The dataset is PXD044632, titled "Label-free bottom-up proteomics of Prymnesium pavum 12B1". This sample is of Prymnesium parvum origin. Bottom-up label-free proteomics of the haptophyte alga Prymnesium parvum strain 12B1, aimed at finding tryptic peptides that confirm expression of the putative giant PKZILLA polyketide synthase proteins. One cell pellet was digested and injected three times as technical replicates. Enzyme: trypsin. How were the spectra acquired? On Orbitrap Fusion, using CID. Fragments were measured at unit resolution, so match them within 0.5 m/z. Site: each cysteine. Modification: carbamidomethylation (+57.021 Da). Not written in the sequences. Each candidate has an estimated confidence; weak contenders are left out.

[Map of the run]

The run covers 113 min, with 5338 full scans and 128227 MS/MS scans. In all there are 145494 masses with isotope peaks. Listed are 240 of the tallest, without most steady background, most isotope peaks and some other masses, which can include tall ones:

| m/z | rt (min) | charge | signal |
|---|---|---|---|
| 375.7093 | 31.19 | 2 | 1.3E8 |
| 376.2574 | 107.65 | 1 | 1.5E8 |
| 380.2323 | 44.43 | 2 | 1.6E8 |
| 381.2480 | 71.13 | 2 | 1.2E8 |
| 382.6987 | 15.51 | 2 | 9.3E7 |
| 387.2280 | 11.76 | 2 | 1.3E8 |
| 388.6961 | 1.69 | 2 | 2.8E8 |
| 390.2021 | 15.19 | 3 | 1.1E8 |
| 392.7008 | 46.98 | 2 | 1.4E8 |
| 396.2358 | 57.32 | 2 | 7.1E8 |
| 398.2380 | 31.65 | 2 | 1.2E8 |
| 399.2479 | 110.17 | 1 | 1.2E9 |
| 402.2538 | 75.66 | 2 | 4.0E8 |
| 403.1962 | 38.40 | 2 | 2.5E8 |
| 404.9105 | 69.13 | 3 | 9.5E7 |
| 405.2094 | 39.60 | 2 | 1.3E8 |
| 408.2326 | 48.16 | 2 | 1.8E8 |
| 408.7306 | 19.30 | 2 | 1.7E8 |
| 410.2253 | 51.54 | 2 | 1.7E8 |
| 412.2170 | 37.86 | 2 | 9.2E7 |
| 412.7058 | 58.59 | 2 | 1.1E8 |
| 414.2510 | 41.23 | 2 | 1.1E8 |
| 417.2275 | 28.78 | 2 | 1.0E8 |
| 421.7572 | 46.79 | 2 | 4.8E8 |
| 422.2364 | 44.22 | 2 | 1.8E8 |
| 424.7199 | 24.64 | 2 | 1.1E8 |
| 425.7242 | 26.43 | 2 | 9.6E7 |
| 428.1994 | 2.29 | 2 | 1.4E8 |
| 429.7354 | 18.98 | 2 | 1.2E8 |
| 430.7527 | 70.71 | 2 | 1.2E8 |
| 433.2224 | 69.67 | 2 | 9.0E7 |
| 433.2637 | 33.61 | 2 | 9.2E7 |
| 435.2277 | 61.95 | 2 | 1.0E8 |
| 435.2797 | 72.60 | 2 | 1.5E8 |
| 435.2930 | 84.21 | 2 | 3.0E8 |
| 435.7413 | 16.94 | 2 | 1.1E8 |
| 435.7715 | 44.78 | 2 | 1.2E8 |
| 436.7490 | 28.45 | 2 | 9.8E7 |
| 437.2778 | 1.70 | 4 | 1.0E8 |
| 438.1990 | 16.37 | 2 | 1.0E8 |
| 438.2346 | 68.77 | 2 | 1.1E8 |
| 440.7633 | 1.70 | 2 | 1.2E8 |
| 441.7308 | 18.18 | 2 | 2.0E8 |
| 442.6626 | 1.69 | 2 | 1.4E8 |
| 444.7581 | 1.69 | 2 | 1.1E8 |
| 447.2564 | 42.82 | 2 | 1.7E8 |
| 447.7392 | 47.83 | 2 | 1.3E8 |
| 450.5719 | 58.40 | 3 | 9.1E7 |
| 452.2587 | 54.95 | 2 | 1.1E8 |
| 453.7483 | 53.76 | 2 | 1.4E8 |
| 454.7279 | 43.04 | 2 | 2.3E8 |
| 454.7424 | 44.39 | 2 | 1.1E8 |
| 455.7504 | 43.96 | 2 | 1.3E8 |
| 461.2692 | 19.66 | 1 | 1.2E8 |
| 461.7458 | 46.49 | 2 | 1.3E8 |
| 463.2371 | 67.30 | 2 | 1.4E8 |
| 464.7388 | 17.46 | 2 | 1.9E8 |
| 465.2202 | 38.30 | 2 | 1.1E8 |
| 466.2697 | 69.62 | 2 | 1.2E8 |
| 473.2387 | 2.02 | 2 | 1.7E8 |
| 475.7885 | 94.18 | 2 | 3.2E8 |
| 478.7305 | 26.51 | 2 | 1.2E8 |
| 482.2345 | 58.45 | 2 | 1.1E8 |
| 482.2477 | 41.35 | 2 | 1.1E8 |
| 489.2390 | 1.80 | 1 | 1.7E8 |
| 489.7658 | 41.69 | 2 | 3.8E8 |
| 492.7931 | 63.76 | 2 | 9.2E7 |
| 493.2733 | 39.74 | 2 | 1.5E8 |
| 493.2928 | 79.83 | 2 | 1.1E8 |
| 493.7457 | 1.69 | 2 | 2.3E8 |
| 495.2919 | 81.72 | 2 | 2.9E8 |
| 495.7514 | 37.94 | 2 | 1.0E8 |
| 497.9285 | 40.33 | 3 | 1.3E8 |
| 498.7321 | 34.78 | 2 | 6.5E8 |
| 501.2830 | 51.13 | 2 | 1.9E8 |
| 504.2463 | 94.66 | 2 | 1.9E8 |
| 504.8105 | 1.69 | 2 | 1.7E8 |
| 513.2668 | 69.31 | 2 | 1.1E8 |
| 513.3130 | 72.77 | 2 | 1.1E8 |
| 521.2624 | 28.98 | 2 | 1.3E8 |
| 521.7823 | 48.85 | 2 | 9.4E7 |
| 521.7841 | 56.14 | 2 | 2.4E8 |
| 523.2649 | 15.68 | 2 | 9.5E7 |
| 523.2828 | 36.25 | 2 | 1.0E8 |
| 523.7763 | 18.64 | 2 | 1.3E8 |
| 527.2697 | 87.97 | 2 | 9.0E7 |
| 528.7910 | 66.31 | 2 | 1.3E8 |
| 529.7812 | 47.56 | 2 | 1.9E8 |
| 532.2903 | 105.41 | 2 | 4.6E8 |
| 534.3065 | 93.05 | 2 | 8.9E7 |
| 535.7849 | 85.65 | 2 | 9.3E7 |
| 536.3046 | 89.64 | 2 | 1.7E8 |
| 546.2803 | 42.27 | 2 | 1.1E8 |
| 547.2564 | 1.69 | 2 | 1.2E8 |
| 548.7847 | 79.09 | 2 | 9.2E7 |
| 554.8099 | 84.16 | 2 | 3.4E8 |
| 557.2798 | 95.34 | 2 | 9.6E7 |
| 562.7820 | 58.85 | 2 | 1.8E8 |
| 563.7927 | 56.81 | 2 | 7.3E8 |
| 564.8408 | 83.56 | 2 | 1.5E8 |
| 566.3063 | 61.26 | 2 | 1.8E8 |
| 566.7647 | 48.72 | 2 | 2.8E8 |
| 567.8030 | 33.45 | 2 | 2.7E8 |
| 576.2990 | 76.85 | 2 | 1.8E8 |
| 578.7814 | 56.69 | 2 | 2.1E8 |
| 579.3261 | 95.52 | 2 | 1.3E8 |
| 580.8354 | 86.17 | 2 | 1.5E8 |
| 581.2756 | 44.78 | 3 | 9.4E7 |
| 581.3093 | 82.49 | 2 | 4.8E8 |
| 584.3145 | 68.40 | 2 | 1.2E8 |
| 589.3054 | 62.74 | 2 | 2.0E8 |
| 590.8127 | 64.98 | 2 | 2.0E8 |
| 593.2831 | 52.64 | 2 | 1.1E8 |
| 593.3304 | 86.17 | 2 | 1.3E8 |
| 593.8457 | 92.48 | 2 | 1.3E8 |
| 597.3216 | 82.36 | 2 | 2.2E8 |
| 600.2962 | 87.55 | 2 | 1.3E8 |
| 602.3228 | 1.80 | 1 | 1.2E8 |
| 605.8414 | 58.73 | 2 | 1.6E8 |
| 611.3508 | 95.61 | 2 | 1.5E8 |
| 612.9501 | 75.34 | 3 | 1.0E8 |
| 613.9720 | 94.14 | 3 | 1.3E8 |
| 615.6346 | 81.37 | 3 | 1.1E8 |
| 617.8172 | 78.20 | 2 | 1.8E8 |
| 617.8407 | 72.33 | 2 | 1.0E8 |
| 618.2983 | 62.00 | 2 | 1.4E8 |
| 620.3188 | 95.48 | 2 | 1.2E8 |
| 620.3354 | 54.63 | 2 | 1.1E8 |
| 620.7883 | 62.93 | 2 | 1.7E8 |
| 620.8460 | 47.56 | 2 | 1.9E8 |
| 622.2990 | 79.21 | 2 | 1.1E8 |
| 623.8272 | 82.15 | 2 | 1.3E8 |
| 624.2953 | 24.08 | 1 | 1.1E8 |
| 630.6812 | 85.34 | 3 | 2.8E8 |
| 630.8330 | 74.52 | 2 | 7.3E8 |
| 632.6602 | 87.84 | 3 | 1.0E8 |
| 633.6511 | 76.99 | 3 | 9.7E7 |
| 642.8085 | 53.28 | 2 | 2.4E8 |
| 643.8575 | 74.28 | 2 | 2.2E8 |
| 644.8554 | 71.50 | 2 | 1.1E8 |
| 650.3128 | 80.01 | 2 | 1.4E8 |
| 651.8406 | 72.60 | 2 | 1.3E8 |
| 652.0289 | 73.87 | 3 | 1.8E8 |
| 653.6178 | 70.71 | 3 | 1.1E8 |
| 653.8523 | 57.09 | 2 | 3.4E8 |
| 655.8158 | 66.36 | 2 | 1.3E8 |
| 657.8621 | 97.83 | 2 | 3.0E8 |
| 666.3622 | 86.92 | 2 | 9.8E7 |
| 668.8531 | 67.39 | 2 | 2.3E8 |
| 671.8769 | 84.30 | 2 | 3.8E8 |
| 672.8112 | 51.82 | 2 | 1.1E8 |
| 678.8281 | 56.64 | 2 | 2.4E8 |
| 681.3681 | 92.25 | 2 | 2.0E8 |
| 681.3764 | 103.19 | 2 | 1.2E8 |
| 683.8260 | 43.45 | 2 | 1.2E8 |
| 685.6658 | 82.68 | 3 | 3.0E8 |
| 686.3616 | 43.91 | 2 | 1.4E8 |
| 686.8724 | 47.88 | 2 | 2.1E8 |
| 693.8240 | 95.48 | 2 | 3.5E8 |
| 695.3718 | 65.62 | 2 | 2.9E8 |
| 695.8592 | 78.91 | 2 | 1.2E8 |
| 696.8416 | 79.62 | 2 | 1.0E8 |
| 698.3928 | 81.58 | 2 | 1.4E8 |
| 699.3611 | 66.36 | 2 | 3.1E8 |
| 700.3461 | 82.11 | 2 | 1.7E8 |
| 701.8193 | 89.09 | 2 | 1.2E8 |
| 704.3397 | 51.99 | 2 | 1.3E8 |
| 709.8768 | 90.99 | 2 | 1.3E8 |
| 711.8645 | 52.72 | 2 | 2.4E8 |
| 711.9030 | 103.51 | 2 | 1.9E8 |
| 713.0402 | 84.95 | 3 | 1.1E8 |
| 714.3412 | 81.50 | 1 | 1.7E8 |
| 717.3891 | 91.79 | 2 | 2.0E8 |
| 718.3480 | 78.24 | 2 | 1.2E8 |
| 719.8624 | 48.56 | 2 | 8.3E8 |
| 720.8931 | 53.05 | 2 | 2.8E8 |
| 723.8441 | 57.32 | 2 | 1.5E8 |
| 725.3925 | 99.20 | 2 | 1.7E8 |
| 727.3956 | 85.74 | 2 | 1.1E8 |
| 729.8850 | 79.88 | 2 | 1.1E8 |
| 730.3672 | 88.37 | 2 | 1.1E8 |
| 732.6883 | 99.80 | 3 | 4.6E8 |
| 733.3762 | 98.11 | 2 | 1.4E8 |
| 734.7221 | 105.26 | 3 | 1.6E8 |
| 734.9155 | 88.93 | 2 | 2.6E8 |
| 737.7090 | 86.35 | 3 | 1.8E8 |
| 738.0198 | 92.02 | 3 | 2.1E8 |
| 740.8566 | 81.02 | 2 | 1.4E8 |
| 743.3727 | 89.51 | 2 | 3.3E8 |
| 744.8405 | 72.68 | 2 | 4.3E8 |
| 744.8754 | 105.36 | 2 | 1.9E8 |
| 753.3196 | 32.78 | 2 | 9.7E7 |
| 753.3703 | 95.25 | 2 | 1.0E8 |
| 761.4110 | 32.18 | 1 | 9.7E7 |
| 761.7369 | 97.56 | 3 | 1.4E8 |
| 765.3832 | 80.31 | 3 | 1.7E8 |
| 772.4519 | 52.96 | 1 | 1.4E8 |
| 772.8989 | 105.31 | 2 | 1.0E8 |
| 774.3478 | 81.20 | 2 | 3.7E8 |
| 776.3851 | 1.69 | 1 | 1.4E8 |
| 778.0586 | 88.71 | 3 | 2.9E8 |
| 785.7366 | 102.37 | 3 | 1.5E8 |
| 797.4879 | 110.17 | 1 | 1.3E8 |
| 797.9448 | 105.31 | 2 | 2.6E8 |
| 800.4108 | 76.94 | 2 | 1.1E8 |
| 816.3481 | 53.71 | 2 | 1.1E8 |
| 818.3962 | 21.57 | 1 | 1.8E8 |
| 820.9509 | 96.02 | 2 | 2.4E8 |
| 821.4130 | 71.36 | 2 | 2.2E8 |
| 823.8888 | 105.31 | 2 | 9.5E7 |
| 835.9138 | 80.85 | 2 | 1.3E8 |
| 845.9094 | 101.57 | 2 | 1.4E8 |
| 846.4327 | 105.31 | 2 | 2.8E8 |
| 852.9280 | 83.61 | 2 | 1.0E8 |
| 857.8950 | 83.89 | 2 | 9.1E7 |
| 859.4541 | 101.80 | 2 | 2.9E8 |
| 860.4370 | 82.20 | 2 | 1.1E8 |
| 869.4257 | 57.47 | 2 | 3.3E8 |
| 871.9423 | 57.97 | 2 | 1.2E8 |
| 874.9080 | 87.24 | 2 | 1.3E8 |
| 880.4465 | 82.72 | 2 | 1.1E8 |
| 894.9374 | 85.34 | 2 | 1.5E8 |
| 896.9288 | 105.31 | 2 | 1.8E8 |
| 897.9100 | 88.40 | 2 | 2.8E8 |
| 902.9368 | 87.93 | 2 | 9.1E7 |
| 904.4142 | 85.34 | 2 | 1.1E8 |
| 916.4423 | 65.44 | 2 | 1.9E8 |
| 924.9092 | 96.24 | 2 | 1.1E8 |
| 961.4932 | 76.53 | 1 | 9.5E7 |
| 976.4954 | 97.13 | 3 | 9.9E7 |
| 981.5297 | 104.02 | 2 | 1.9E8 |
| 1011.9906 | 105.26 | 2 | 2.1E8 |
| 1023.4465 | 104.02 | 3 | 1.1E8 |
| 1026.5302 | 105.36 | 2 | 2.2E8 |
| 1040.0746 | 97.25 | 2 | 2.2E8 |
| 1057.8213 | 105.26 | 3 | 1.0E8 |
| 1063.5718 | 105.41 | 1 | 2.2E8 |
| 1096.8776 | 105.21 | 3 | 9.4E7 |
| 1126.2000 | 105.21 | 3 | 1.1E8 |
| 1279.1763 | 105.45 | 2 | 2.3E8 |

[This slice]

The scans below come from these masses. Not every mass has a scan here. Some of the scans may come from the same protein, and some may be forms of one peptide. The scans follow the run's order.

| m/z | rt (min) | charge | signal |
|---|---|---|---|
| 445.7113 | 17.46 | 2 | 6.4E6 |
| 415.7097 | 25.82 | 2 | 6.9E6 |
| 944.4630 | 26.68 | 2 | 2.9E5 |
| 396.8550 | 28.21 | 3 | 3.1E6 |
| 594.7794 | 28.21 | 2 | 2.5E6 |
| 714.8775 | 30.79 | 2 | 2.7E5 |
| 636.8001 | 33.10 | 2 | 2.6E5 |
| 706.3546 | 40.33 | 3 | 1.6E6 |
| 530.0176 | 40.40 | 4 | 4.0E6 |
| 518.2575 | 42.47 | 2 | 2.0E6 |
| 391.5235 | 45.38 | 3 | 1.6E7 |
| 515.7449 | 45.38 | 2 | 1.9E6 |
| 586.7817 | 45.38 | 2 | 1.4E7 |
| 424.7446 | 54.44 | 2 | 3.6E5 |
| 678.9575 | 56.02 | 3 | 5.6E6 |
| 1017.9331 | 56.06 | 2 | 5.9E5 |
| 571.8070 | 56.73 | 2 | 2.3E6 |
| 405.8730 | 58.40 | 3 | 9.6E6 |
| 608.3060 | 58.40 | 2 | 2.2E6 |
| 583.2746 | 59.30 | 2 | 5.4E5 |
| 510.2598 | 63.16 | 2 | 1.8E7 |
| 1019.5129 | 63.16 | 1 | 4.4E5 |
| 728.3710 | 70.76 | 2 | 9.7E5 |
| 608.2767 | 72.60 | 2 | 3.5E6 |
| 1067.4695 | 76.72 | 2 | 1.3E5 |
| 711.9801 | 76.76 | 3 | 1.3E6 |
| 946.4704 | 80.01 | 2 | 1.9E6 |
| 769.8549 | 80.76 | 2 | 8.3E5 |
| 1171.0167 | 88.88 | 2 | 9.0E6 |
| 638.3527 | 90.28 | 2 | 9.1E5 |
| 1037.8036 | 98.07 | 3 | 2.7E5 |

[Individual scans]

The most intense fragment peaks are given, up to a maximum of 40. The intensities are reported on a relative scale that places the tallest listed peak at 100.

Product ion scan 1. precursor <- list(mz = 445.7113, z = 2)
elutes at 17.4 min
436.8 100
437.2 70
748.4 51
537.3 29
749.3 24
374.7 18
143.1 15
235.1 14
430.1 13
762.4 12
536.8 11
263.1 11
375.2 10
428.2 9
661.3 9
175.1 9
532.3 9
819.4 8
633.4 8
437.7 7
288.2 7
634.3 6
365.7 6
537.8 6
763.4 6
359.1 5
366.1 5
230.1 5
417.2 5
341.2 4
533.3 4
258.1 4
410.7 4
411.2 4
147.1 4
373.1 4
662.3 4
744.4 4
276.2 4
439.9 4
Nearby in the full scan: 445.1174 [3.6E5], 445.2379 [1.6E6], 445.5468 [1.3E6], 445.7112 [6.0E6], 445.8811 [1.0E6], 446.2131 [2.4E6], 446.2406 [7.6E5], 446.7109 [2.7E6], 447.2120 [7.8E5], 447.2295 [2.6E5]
Top candidate: AASEDELR - secure
Interpreted peaks:
436.8: precursor-H2O++
748.4: y6
749.3: y6 iso1
374.7: y6++
143.1: b2
661.3: y5
175.1: y1
532.3: y4
819.4: y7
288.2: y2
359.1: b4
230.1: b3
417.2: y3
341.2: b4-H2O
662.3: y5 iso1

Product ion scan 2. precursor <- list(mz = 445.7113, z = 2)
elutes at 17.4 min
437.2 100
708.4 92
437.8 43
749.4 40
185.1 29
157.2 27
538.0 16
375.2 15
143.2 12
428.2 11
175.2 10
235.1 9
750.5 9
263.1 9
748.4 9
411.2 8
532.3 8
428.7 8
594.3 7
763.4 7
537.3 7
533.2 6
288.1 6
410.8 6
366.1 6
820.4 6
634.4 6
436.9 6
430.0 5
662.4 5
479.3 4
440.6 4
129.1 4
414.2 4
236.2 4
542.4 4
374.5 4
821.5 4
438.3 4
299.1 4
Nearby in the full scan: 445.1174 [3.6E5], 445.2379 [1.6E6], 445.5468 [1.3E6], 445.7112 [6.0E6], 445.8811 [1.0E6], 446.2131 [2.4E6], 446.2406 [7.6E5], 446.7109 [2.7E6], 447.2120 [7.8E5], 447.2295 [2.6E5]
The same precursor as scan 1 and at about the same time. Shared peaks include that scan's b2, y1, y2, y4, y6 and y6++.
Top candidate: AASEDELR - probable
Interpreted peaks:
157.2: y1-H2O
375.2: y6++
143.2: b2
175.2: y1
748.4: y6
532.3: y4
288.1: y2
436.9: precursor-H2O++

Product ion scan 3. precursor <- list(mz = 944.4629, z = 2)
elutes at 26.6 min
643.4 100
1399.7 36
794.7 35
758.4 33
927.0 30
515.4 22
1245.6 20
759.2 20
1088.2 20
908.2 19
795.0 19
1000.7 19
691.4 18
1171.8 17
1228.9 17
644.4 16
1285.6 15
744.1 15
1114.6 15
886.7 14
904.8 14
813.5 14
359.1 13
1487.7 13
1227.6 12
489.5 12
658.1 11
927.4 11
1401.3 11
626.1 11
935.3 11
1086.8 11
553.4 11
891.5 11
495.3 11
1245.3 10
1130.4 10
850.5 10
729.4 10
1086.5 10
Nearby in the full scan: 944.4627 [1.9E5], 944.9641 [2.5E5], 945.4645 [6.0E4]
Top candidate: unassigned

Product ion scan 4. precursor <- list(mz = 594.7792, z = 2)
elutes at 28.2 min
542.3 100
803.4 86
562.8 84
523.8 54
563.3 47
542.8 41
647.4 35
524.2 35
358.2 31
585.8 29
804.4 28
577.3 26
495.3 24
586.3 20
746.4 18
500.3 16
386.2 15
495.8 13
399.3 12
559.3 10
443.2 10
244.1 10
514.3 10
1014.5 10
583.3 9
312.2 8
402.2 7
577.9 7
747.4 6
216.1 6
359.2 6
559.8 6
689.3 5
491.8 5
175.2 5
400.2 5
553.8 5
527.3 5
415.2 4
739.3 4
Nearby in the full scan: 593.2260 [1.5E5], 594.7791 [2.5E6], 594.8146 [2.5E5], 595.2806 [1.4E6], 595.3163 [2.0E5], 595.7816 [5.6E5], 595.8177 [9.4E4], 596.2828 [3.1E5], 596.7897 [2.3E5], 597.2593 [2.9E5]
Top candidate: AAGWGVM(ox)TSHR - secure
Interpreted peaks:
542.3: b6
803.4: y7
523.8: y9++
647.4: y5
358.2: a4
585.8: precursor-H2O++
804.4: y7 iso1
495.3: y8++
746.4: y6
500.3: y4
386.2: b4
399.3: y3
559.3: y10++
443.2: b5
514.3: a6
1014.5: b10
312.2: y2
402.2: y7++
747.4: y6 iso1
689.3: b7
175.2: y1
415.2: a5

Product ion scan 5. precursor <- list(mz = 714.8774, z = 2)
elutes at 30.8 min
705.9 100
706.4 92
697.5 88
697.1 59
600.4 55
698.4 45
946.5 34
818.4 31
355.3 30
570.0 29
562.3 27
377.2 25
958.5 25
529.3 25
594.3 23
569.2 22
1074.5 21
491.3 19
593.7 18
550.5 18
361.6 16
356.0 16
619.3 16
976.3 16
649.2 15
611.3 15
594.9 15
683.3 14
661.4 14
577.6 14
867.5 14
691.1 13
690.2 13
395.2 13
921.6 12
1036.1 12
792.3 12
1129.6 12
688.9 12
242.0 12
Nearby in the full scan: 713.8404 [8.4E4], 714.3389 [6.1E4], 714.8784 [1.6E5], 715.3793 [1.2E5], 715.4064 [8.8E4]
Top candidate: QLLQQQQANTTR - secure
Interpreted peaks:
705.9: precursor-H2O++
946.5: y8
818.4: y7
355.3: b3
562.3: y5
377.2: y3
594.3: b5-NH3
1074.5: y9
491.3: y4
611.3: b5
867.5: b7
921.6: b8-NH3
242.0: b2

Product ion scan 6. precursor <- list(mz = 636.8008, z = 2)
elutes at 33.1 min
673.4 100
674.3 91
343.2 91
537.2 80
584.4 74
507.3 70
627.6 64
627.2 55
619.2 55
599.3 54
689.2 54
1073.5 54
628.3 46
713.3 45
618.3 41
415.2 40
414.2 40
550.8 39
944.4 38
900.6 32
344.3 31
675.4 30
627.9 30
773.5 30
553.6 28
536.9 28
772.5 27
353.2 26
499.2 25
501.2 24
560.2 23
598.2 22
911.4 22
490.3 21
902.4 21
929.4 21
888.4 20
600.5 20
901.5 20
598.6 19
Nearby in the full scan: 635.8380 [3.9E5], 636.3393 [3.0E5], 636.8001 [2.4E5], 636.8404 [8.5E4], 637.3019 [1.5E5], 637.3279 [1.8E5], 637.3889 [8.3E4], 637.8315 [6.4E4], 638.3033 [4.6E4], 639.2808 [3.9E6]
Top candidate: AQECAEPQLAR - probable
Interpreted peaks:
537.2: y9++
584.4: y5
627.6: precursor-H2O++
689.2: b6
1073.5: y9
713.3: y6
944.4: y8
560.2: b5

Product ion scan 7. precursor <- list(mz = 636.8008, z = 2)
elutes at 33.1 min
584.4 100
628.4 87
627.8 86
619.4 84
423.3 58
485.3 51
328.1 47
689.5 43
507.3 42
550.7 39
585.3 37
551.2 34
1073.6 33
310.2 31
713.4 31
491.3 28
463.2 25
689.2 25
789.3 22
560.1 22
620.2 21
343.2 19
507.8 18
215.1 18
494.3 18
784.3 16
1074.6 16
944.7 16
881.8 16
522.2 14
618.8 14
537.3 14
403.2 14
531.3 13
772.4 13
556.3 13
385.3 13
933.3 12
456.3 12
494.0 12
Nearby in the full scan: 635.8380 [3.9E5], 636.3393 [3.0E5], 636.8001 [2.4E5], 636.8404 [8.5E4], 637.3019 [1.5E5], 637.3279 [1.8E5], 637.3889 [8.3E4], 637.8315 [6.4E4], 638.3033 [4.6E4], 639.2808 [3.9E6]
The same precursor as scan 6 and at about the same time. Shared peaks include that scan's b5, b6, y5, y6, y8, y9 and y9++.
Top candidate: AQECAEPQLAR - secure
Interpreted peaks:
584.4: y5
627.8: precursor-H2O++
689.5: b6
585.3: y5 iso1
1073.6: y9
713.4: y6
560.1: b5
784.3: y7
1074.6: y9 iso1
944.7: y8
537.3: y9++

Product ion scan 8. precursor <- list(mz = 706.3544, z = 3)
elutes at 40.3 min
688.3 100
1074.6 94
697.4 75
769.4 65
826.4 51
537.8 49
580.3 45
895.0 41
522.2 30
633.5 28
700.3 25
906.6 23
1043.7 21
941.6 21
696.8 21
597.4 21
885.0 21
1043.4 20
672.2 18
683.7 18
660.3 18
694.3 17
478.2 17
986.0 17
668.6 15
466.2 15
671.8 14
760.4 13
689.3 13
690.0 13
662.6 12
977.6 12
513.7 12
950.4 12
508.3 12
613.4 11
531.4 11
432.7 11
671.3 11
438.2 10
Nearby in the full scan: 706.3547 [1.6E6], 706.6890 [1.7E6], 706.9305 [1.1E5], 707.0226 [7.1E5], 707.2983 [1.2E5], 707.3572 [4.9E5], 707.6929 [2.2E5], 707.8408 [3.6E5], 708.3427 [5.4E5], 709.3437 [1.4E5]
Top candidate: LSQHNPTQHPTSEELSIAK - secure
Interpreted peaks:
1074.6: y10
769.4: y14++
826.4: y15++
537.8: y10++
580.3: b5
895.0: y16++
522.2: b9++
906.6: b8
1043.7: b9
941.6: b17-H2O++
885.0: b16-H2O++
660.3: y6 or b6-NH3
986.0: b18++
466.2: b4
760.4: b7-H2O or y14-H2O++
977.6: y9
531.4: y5

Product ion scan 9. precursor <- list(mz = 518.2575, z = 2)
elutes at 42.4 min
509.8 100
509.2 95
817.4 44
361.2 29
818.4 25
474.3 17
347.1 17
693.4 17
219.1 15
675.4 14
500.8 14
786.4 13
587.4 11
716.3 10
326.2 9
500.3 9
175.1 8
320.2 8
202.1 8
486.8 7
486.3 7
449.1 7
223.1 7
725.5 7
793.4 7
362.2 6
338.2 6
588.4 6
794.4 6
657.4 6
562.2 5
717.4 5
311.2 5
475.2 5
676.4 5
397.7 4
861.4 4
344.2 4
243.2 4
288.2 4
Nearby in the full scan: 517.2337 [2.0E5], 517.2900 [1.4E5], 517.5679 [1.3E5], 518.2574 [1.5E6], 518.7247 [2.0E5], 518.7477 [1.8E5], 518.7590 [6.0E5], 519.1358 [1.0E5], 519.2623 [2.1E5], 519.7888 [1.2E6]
Top candidate: AM(ox)TELLGER - secure
Interpreted peaks:
509.2: precursor-H2O++
817.4: y7
361.2: y3
818.4: y7 iso1
474.3: y4
219.1: b2
675.4: b6
587.4: y5
716.3: y6
175.1: y1
320.2: b3
202.1: b2-NH3
449.1: b4
362.2: y3 iso1
657.4: b6-H2O
562.2: b5
717.4: y6 iso1
475.2: y4 iso1
676.4: b6 iso1
861.4: b8
344.2: y3-NH3

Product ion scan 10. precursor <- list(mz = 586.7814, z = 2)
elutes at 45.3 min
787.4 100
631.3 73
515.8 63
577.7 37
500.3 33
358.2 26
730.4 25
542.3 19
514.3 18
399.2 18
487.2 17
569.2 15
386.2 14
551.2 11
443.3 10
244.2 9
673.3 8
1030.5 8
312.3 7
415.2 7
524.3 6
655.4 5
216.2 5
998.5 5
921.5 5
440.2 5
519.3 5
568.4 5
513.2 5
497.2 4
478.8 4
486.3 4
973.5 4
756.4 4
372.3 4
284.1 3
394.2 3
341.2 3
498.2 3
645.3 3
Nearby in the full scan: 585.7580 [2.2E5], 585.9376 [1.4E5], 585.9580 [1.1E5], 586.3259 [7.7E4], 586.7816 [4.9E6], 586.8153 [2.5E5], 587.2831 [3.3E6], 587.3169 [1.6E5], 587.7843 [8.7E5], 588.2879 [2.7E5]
Against scan 4, this peptide measures about 16.00 Da lighter. The peaks in common include scan 4's b4, b5, b6, y2, y3 and y4. Moved by the same mass: that scan's b7 to 673.3, b10 to 998.5, y5 to 631.3, y6 to 730.4, y7 to 787.4.
Top candidate: AAGWGVMTSHR - secure
Interpreted peaks:
787.4: y7
631.3: y5
515.8: y9++
577.7: precursor-H2O++
500.3: y4
358.2: a4
730.4: y6
542.3: b6
514.3: a6
399.2: y3
487.2: y8++
386.2: b4
551.2: y10++
443.3: b5
673.3: b7
1030.5: y9
312.3: y2
415.2: a5
524.3: b6-H2O
655.4: b7-H2O
998.5: b10
973.5: y8
756.4: b8-H2O
394.2: y7++
645.3: a7

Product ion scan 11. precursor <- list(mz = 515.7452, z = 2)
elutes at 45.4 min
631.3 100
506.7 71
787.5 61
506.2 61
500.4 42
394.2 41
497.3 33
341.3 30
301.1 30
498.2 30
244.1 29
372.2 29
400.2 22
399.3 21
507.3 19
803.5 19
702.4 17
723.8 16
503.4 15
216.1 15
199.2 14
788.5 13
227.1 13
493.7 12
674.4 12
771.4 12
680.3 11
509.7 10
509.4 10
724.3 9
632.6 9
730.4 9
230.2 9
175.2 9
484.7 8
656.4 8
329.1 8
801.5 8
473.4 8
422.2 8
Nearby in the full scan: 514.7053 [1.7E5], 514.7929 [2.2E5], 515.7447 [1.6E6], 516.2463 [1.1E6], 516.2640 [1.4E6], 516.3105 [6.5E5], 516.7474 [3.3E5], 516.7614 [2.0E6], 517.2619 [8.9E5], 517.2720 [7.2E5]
Against scan 10, the neutral mass is about 142.07 Da lighter. The two peak together, so the shorter may have broken off the longer in the ion source. Shared peaks include scan 10's y3, y4, y5, y6, y7 and y7++. Moved by the same mass: that scan's b4 to 244.1 (b2 here), b5 to 301.1 (b3 here), b6 to 400.2 (b4 here).
Top candidate: GWGVMTSHR - secure
Interpreted peaks:
631.3: y5
506.7: precursor-H2O++
787.5: y7
500.4: y4
394.2: y7++
301.1: b3
244.1: b2
372.2: a4
400.2: b4
399.3: y3
216.1: a2
788.5: y7 iso1
730.4: y6
175.2: y1

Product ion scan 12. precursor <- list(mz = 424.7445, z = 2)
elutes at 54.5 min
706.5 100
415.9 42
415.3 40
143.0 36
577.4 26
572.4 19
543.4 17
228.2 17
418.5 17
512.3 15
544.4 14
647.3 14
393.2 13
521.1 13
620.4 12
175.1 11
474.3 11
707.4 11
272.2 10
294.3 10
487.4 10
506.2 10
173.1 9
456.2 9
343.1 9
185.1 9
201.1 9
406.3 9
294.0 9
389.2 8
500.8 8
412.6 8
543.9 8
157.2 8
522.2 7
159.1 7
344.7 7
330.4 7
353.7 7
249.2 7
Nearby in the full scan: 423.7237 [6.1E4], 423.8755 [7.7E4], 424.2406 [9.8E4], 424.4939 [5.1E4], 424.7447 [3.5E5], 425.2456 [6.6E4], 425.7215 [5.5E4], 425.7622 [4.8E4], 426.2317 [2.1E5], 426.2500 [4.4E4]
Top candidate: AAEALVFK - secure
Interpreted peaks:
706.5: y6
415.9: precursor-H2O++
143.0: b2
577.4: y5
393.2: y3
707.4: y6 iso1
272.2: b3
294.3: y2
506.2: y4
456.2: b5
343.1: b4
389.2: y7++
344.7: y6-H2O++
353.7: y6++

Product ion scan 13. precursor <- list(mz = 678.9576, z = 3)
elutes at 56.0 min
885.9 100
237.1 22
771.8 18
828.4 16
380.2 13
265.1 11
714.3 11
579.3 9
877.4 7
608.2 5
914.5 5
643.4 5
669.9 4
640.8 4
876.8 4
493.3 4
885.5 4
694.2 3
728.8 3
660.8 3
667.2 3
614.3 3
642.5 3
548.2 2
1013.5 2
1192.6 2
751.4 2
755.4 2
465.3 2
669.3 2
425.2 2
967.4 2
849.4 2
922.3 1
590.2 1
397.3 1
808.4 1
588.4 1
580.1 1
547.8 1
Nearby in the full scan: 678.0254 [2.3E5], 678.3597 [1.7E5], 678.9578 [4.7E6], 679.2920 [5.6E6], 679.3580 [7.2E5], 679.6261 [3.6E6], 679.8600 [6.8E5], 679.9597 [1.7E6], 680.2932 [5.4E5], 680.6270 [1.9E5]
Top candidate: TYDLDFKTENNDGSQCK - secure
Interpreted peaks:
885.9: y15++
237.1: a2
771.8: y13++
828.4: y14++
380.2: b3
265.1: b2
714.3: y12++
579.3: y5
608.2: b5
640.8: y11++
876.8: y15-H2O++
493.3: b4
694.2: y6
728.8: b12++
614.3: b10++
548.2: b9-H2O++
808.4: y7

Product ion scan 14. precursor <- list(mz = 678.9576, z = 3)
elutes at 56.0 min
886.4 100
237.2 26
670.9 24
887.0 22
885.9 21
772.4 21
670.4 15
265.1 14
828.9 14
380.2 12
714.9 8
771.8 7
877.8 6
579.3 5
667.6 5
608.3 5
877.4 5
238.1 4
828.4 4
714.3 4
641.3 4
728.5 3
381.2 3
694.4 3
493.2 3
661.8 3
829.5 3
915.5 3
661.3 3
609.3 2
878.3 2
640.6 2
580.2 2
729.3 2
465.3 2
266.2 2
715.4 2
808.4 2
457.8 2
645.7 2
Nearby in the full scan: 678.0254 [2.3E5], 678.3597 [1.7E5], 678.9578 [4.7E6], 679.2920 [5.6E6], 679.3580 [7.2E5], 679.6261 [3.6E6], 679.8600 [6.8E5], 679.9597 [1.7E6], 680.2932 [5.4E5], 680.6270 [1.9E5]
Same precursor as scan 13 and at about the same time. Shared peaks include that scan's b5, y5, y6, y7, y12++, y13++, y14++ and y15++.
Top candidate: TYDLDFKTENNDGSQCK - secure
Interpreted peaks:
237.2: a2
885.9: y15++
265.1: b2
380.2: b3
771.8: y13++
579.3: y5
608.3: b5
828.4: y14++
714.3: y12++
381.2: b3 iso1
694.4: y6
493.2: b4
609.3: b5 iso1
580.2: y5 iso1
465.3: a4
808.4: y7

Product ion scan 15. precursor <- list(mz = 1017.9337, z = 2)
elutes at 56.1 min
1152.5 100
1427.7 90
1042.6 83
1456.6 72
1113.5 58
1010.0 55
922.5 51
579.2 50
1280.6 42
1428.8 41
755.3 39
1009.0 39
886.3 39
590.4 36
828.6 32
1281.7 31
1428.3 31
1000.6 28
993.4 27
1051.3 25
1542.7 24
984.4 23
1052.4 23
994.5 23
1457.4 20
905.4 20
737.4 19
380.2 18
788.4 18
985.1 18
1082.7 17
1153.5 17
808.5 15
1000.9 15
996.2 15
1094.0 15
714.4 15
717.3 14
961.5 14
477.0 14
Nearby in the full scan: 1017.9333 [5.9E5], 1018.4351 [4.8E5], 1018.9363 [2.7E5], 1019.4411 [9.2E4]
The same neutral mass as scan 13, at another charge and at about the same time. Shared peaks include scan 13's b3, y5, y7, y12++, y14++ and y15++.
Top candidate: TYDLDFKTENNDGSQCK - secure
Interpreted peaks:
1152.5: y10
1427.7: y12
1456.6: b12
1113.5: b9
922.5: y8
579.2: y5
1280.6: y11
755.3: b6
1009.0: precursor-H2O++
886.3: y15++
590.4: b5-H2O
828.6: y14++
1281.7: y11 iso1
1051.3: y9
1542.7: y13
984.4: b8
1457.4: b12 iso1
905.4: y8-NH3
737.4: b6-H2O
380.2: b3
1153.5: y10 iso1
808.5: y7
714.4: y12++

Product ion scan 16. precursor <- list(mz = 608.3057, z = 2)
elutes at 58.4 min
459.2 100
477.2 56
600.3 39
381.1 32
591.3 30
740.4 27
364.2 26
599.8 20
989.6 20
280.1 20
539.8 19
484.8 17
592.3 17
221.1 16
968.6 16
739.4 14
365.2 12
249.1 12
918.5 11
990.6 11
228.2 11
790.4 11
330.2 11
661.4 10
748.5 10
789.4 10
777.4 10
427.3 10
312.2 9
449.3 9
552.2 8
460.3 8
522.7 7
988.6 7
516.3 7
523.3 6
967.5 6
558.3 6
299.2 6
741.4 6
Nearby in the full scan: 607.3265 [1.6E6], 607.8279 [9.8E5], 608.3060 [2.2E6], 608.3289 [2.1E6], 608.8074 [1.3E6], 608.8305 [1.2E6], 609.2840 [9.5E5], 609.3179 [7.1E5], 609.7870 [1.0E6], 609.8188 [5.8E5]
Top candidate: TFDLGGHEIAR - probable
Interpreted peaks:
459.2: b4-H2O
477.2: b4
591.3: b6
364.2: b3
221.1: a2
739.4: y7
249.1: b2
228.2: y2-H2O
449.3: a4
460.3: b4-H2O iso1
516.3: b5-H2O
967.5: y9

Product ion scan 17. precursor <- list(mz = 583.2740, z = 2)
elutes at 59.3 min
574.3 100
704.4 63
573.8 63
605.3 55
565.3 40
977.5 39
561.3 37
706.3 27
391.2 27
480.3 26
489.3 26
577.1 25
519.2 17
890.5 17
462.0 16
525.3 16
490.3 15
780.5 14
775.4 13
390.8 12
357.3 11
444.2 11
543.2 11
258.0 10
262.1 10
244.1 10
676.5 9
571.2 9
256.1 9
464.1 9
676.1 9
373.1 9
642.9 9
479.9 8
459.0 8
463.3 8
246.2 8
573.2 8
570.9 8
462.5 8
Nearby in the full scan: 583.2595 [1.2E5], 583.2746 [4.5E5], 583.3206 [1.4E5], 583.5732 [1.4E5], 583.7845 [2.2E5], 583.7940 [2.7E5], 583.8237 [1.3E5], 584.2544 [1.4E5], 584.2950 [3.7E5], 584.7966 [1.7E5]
Top candidate: STSWVDVESR - secure
Interpreted peaks:
574.3: precursor-H2O++
704.4: y6
605.3: y5
977.5: y8
561.3: b5
391.2: y3
489.3: y8++
890.5: y7
490.3: y4
775.4: b7
444.2: b4-H2O
543.2: b5-H2O
258.0: b3-H2O
262.1: y2
244.1: y2-H2O

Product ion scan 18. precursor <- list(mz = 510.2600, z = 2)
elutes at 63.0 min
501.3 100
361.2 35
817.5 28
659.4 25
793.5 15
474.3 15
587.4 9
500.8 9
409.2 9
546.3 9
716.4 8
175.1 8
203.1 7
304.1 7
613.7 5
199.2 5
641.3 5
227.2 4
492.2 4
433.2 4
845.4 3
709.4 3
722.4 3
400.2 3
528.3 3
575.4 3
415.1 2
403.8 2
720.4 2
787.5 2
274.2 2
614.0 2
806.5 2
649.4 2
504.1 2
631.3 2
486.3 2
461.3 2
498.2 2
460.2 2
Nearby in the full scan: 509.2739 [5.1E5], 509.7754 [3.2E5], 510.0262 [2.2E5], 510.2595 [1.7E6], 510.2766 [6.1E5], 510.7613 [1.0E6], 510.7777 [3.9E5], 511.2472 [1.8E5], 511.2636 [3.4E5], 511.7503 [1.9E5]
Relative to scan 9, this peptide measures about 16.00 Da lighter. Recurring here: scan 9's y3, y4, y5 and y7. Moved by the same mass: that scan's b2 to 203.1, b4 to 433.2, b5 to 546.3, b6 to 659.4, b8 to 845.4.
Top candidate: AMTELLGER - secure
Interpreted peaks:
501.3: precursor-H2O++
361.2: y3
817.5: y7
659.4: b6
474.3: y4
587.4: y5
409.2: y7++
546.3: b5
716.4: y6 or b7
203.1: b2
641.3: b6-H2O
433.2: b4
845.4: b8
528.3: b5-H2O

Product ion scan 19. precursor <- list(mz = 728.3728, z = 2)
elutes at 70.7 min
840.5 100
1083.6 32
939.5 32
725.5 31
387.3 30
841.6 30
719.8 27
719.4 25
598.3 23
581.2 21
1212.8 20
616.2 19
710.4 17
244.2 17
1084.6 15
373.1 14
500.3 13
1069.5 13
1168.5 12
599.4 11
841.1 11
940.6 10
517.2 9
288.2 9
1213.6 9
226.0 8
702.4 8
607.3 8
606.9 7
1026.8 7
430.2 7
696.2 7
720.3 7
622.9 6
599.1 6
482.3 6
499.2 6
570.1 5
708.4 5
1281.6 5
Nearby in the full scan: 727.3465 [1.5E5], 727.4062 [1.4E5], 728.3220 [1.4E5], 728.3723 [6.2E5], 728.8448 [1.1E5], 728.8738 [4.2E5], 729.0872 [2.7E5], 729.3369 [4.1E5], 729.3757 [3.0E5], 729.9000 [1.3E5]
Top candidate: NEEGSVDPQIVLR - secure
Interpreted peaks:
840.5: y7
1083.6: y10
939.5: y8
725.5: y6
387.3: y3
719.4: precursor-H2O++
1212.8: y11
616.2: b6
244.2: b2
1084.6: y10 iso1
373.1: b3
500.3: y4
1069.5: b10
1168.5: b11
940.6: y8 iso1
517.2: b5
288.2: y2
226.0: b2-H2O
606.9: y11++
1026.8: y9
430.2: b4
599.1: b6-NH3
482.3: y4-H2O
499.2: b5-H2O
708.4: y6-NH3
1281.6: b12

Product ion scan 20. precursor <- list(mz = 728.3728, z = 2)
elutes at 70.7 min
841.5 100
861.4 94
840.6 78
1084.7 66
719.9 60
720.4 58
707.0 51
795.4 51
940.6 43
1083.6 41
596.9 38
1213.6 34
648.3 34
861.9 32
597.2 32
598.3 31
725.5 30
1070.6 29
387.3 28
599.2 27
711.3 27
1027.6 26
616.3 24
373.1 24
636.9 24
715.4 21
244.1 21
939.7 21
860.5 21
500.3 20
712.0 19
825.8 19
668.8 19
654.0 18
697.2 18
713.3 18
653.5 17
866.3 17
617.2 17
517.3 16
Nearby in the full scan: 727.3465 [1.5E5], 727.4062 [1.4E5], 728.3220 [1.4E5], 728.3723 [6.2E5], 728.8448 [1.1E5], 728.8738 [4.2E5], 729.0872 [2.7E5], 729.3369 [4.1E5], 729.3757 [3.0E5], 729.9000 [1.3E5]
The same precursor as scan 19 and at about the same time. Shared peaks include that scan's b3, b5, b6, y3, y6, y7, y8 and y10.
Top candidate: NEEGSVDPQIVLR - secure
Interpreted peaks:
840.6: y7
1083.6: y10
725.5: y6
387.3: y3
616.3: b6
373.1: b3
244.1: b2
939.7: y8
500.3: b5-NH3
517.3: b5

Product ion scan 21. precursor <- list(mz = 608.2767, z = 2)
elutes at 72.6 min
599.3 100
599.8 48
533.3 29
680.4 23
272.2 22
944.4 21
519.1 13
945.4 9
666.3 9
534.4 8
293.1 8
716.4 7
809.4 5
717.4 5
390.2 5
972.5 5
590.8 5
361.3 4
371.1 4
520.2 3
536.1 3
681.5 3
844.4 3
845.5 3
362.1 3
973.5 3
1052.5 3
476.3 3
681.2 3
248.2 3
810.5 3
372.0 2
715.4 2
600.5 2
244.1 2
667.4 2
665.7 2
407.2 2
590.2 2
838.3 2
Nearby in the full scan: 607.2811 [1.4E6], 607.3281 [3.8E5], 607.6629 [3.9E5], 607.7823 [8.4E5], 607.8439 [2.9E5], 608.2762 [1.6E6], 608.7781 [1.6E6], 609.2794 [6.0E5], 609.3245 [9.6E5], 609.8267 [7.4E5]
Top candidate: QDYEFGDLTK - secure
Interpreted peaks:
599.3: precursor-H2O++
533.3: y5
680.4: y6
519.1: b4-NH3
666.3: b5-NH3
534.4: y5 iso1
809.4: y7
390.2: b3-NH3
972.5: y8
361.3: y3
520.2: b4-NH3 iso1
536.1: b4
973.5: y8 iso1
1052.5: b9-NH3
476.3: y4
248.2: y2
810.5: y7 iso1
244.1: b2
667.4: b5-NH3 iso1
407.2: b3
838.3: b7-NH3

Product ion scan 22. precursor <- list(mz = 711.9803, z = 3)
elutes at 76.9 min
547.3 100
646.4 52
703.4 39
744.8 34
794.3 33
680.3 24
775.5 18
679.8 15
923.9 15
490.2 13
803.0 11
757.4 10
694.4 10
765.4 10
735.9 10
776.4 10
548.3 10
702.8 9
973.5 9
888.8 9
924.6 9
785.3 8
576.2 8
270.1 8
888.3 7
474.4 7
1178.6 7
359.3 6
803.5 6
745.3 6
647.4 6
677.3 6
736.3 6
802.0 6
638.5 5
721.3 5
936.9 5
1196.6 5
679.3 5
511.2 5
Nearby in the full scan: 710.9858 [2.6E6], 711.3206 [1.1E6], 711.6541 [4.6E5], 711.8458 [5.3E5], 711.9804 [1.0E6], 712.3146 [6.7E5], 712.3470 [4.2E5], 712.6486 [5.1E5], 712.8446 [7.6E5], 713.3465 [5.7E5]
Top candidate: STVADFCGKDDYEVGDLSR - secure
Interpreted peaks:
547.3: y5
646.4: y6
744.8: b13++
794.3: b14++
680.3: b12++
775.5: y7
923.9: y16++
490.2: y4
757.4: y13++ or y7-H2O
735.9: b13-H2O++
776.4: y7 iso1
548.3: y5 iso1
973.5: y17++
888.8: y15++
785.3: b14-H2O++
270.1: b3-H2O
474.4: b5
1178.6: b11-H2O
359.3: b4
647.4: y6 iso1
936.9: b17++
1196.6: b11

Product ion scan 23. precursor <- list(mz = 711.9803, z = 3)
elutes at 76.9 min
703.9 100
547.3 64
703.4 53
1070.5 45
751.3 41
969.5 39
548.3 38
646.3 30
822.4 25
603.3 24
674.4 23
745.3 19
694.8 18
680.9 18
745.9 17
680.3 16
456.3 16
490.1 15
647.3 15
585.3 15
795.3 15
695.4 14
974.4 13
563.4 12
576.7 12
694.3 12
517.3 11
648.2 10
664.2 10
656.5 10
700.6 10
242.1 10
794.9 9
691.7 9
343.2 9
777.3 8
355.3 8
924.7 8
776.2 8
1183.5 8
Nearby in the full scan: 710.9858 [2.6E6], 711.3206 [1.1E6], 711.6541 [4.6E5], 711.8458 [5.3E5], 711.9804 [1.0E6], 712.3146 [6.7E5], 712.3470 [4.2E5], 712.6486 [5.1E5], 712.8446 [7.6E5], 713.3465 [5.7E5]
Same precursor as scan 22 and at about the same time. Recurring here: that scan's b12++, b13++, y4, y5 and y6.
Top candidate: STVADFCGKDDYEVGDLSR - uncertain
Interpreted peaks:
547.3: y5
646.3: y6
603.3: b6-H2O
745.3: b13++
680.3: b12++
456.3: b5-H2O
490.1: y4
647.3: y6 iso1

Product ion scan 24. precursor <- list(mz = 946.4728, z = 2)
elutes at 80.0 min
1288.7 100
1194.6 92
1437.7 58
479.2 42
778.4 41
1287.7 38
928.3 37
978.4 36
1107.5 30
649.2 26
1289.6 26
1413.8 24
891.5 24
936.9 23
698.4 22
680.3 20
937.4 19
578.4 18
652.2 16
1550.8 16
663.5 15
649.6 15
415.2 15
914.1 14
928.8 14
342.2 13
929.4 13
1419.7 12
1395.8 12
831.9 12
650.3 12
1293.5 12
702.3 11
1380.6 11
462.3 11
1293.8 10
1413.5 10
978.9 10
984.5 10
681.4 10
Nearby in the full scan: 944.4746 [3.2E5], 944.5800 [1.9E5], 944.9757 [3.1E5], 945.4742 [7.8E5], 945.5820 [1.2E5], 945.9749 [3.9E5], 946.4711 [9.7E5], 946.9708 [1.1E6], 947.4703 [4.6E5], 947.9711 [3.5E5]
Top candidate: VNQIGSVSESIEAVNM(ox)AK - secure
Interpreted peaks:
1194.6: y11
1437.7: y14
479.2: y4
778.4: y7
978.4: y9
1107.5: y10
649.2: y6
1413.8: b14
891.5: y8
698.4: b7
680.3: b7-H2O
937.4: precursor-H2O++
578.4: y5
1550.8: y15
342.2: b3
1419.7: y14-H2O
1293.5: y12
1380.6: y13
462.3: y4-NH3
984.5: b10-NH3

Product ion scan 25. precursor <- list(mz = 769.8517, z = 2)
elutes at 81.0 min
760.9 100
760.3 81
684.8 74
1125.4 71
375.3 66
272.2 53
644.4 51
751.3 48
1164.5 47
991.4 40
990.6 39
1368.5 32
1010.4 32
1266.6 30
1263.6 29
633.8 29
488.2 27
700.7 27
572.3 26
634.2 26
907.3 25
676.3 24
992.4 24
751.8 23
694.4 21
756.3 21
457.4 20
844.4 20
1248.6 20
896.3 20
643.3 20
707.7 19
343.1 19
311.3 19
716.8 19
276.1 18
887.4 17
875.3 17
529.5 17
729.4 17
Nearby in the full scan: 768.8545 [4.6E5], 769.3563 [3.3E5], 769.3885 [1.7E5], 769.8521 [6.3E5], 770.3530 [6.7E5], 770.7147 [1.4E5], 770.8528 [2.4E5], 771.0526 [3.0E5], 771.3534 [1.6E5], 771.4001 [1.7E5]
Top candidate: AVDQDDEFMIVEK - secure
Interpreted peaks:
760.9: precursor-H2O++
684.8: y11++
1125.4: y9
375.3: y3
644.4: b6
1164.5: b10
1368.5: y11
1010.4: y8
1263.6: b11
488.2: y4
756.3: b7-NH3
276.1: y2

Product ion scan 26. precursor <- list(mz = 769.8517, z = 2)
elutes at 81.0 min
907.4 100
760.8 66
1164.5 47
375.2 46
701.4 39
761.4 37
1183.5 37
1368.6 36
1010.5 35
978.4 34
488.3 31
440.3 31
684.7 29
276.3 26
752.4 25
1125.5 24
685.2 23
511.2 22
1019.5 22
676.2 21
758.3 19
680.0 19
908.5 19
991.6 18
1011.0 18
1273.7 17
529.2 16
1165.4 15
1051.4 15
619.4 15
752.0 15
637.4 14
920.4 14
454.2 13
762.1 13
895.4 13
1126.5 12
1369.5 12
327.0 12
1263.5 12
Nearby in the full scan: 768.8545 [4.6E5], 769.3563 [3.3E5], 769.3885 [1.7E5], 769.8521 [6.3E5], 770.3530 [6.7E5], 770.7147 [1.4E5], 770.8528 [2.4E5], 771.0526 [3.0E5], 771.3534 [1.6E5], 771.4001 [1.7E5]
The same precursor as scan 25 and at about the same time. Recurring here: scan 25's b11, y2, y3, y4, y8, y9, y11 and y11++.
Top candidate: AVDQDDEFMIVEK - secure
Interpreted peaks:
760.8: precursor-H2O++
1164.5: b10
375.2: y3
1368.6: y11
1010.5: y8
488.3: y4
684.7: y11++
276.3: y2
1125.5: y9
511.2: b5-H2O
529.2: b5
1165.4: b10 iso1
1051.4: b9
619.4: y5
920.4: b8
895.4: y7
1126.5: y9 iso1
1369.5: y11 iso1
1263.5: b11

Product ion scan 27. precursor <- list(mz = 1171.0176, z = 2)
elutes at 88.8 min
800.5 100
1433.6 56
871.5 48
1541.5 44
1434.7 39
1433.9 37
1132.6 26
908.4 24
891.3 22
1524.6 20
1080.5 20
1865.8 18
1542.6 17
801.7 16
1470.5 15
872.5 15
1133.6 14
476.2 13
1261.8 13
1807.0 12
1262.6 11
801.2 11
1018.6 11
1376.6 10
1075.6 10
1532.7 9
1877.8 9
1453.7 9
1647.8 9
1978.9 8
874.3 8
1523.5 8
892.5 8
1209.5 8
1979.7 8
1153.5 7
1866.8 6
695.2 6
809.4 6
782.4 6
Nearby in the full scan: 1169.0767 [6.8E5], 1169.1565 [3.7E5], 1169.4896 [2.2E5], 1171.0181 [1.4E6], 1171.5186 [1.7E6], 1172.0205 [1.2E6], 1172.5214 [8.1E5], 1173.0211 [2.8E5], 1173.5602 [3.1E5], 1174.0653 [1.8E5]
Top candidate: YGQDACNVGDEGGFAPNILESK - secure
Interpreted peaks:
800.5: y7
1433.6: y14
871.5: y8
1541.5: b15
1132.6: y11
908.4: b8
891.3: b8-NH3
1524.6: b15-NH3
1080.5: b10
1865.8: b18
1542.6: b15 iso1
1470.5: b14
872.5: y8 iso1
1133.6: y11 iso1
476.2: y4
1261.8: y12
1807.0: y17
1262.6: y12 iso1
1018.6: y9
1376.6: y13
1075.6: y10
1532.7: y15
1877.8: y18
1453.7: b14-NH3
1978.9: b19
1523.5: b15-H2O
1209.5: b11
1979.7: b19 iso1
1866.8: b18 iso1
695.2: b6
809.4: b7
782.4: y7-H2O

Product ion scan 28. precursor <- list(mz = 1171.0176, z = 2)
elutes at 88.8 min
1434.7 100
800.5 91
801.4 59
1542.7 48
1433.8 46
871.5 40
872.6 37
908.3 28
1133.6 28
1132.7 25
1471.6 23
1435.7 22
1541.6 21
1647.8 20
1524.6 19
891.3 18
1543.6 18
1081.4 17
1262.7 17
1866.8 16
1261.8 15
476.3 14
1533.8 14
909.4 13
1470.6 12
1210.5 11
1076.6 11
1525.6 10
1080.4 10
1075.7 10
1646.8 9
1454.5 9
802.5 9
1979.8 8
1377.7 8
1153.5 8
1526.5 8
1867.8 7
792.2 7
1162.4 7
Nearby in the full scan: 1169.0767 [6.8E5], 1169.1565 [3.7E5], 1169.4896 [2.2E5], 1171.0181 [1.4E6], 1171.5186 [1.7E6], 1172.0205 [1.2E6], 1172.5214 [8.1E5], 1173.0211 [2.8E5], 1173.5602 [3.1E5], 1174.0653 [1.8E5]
Same precursor as scan 27 and at about the same time. Shared peaks include that scan's b15, y4, y7, y8, y10, y11, y12 and y14.
Top candidate: YGQDACNVGDEGGFAPNILESK - probable
Interpreted peaks:
800.5: y7
801.4: y7 iso1
1433.8: y14
871.5: y8
908.3: b8
1132.7: y11
1541.6: b15
1524.6: b15-NH3
891.3: b8-NH3
1261.8: y12
476.3: y4
909.4: b8 iso1
1470.6: b14
1525.6: b15-NH3 iso1
1080.4: b10
1075.7: y10
1646.8: y16
792.2: b7-NH3

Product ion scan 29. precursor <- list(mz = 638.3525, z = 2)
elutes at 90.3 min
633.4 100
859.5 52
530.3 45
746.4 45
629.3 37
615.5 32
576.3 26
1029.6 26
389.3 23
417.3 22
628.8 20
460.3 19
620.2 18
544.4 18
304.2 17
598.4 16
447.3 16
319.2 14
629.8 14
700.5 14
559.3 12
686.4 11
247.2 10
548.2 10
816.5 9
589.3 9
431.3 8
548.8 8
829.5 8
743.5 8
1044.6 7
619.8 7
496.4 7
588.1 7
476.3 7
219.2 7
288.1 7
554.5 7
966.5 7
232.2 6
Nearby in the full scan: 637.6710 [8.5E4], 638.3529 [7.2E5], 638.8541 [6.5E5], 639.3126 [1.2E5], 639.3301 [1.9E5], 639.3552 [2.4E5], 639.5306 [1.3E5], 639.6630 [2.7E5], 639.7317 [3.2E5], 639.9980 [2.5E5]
Top candidate: VFGILLGEQSGR - secure
Interpreted peaks:
633.4: y6
859.5: y8
530.3: b5
746.4: y7
629.3: precursor-H2O++
576.3: y5
1029.6: y10
389.3: a4
417.3: b4
304.2: b3
447.3: y4
319.2: y3
700.5: b7
559.3: y5-NH3
247.2: b2
829.5: b8
1044.6: b10
219.2: a2
232.2: y2

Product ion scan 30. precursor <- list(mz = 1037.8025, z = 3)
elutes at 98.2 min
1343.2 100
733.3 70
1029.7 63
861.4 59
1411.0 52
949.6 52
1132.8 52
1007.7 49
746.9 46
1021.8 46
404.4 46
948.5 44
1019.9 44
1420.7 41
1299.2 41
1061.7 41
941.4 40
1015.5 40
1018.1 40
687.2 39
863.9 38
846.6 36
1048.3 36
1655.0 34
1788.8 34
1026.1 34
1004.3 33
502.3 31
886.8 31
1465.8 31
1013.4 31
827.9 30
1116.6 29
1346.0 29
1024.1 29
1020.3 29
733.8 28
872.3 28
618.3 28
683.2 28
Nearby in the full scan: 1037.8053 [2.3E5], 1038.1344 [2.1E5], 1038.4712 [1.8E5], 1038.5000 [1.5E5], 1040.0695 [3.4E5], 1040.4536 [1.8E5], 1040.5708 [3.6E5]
Top candidate: QASDCAETNAPLQAYACQALSDQTLQTR - probable
Interpreted peaks:
861.4: y7
1132.8: y10
404.4: y3
948.5: y8
1420.7: y12
1061.7: y9
863.9: y15++
846.6: b16++
1048.3: b10
1655.0: y14
1026.1: b19++
827.9: y14++
1346.0: b25-H2O++
618.3: y5

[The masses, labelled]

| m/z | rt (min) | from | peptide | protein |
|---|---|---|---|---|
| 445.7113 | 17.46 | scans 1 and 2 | AASEDELR | Small COPII coat GTPase SAR1 (A0AB34IT72) |
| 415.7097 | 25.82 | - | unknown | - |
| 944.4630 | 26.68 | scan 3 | unknown | - |
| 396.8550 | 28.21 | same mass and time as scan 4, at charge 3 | AAGWGVM(ox)TSHR | phosphopyruvate hydratase (A0AB34IZ43) |
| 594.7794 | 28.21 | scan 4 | AAGWGVM(ox)TSHR | phosphopyruvate hydratase (A0AB34IZ43) |
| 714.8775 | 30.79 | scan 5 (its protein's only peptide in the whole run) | QLLQQQQANTTR | Vacuolar protein sorting-associated protein 13 DH-like domain-containing protein (A0AB34JEM8) (rests on one peptide) |
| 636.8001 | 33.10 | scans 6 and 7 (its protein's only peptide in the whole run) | AQECAEPQLAR | WRKY19-like zinc finger domain-containing protein (A0AB34JN23) (rests on one peptide) |
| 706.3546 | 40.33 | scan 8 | LSQHNPTQHPTSEELSIAK | Small COPII coat GTPase SAR1 (A0AB34IT72) |
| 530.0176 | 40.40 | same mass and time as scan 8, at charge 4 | LSQHNPTQHPTSEELSIAK | Small COPII coat GTPase SAR1 (A0AB34IT72) |
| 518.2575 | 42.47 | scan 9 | AM(ox)TELLGER | phosphopyruvate hydratase (A0AB34IZ43) |
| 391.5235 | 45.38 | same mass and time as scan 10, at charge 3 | AAGWGVMTSHR | phosphopyruvate hydratase (A0AB34IZ43) |
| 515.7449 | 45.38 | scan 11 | GWGVMTSHR | phosphopyruvate hydratase (A0AB34IZ43) |
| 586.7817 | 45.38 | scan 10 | AAGWGVMTSHR | phosphopyruvate hydratase (A0AB34IZ43) |
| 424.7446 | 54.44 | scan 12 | AAEALVFK | Uncharacterized protein (A0AB34JZQ1) |
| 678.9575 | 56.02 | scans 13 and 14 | TYDLDFKTENNDGSQCK | phosphopyruvate hydratase (A0AB34IZ43) |
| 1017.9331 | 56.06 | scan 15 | TYDLDFKTENNDGSQCK | phosphopyruvate hydratase (A0AB34IZ43) |
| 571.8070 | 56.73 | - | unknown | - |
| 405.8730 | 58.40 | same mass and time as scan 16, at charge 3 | TFDLGGHEIAR | Small COPII coat GTPase SAR1 (A0AB34IT72) |
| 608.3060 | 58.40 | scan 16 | TFDLGGHEIAR | Small COPII coat GTPase SAR1 (A0AB34IT72) |
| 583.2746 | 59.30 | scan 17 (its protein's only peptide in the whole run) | STSWVDVESR | Coenzyme Q-binding protein COQ10 START domain-containing protein (A0AB34IX03) (rests on one peptide) |
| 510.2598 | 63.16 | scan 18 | AMTELLGER | phosphopyruvate hydratase (A0AB34IZ43) |
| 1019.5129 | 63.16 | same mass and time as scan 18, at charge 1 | AMTELLGER | phosphopyruvate hydratase (A0AB34IZ43) |
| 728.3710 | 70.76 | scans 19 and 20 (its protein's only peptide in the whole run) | NEEGSVDPQIVLR | Uncharacterized protein (A0AB34J5W9) (rests on one peptide) |
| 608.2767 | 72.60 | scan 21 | QDYEFGDLTK | Uncharacterized protein (A0AB34JML9) |
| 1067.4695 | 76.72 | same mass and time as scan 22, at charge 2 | STVADFCGKDDYEVGDLSR | Uncharacterized protein (A0AB34JML9) |
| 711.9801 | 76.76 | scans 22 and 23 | STVADFCGKDDYEVGDLSR | Uncharacterized protein (A0AB34JML9) |
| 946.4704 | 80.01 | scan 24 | VNQIGSVSESIEAVNM(ox)AK | phosphopyruvate hydratase (A0AB34IZ43) |
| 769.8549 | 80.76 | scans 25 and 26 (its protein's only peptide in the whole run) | AVDQDDEFMIVEK | Trafficking protein particle complex subunit (A0AB34KA97) (rests on one peptide) |
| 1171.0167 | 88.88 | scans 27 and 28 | YGQDACNVGDEGGFAPNILESK | phosphopyruvate hydratase (A0AB34IZ43) |
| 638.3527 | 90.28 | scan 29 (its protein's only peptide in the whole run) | VFGILLGEQSGR | COP9 signalosome complex subunit 6 (A0AB34K2I0) (rests on one peptide) |
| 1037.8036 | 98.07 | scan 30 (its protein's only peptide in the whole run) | QASDCAETNAPLQAYACQALSDQTLQTR | Transmembrane protein (A0AB34J2Z2) (rests on one peptide) |

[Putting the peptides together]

- Scans 1, 2, 8 and 16: 3 peptides of Small COPII coat GTPase SAR1 (AB1Y20_008458, A0AB34IT72). These scans cover residues 45-63, 68-78 and 136-143 of its 191 residues.
- Scans 4, 9, 10, 11, 13, 14, 15, 18, 24, 27 and 28: 6 peptides of phosphopyruvate hydratase (AB1Y20_006690, A0AB34IZ43). These scans cover residues 259-280, 317-333, 368-376 and 408-436 of its 498 residues.
- Scans 21 and 22: 2 peptides of Uncharacterized protein (AB1Y20_017742, A0AB34JML9). These scans cover residues 180-198 and 241-250 of its 304 residues. Scan 23 may belong here too.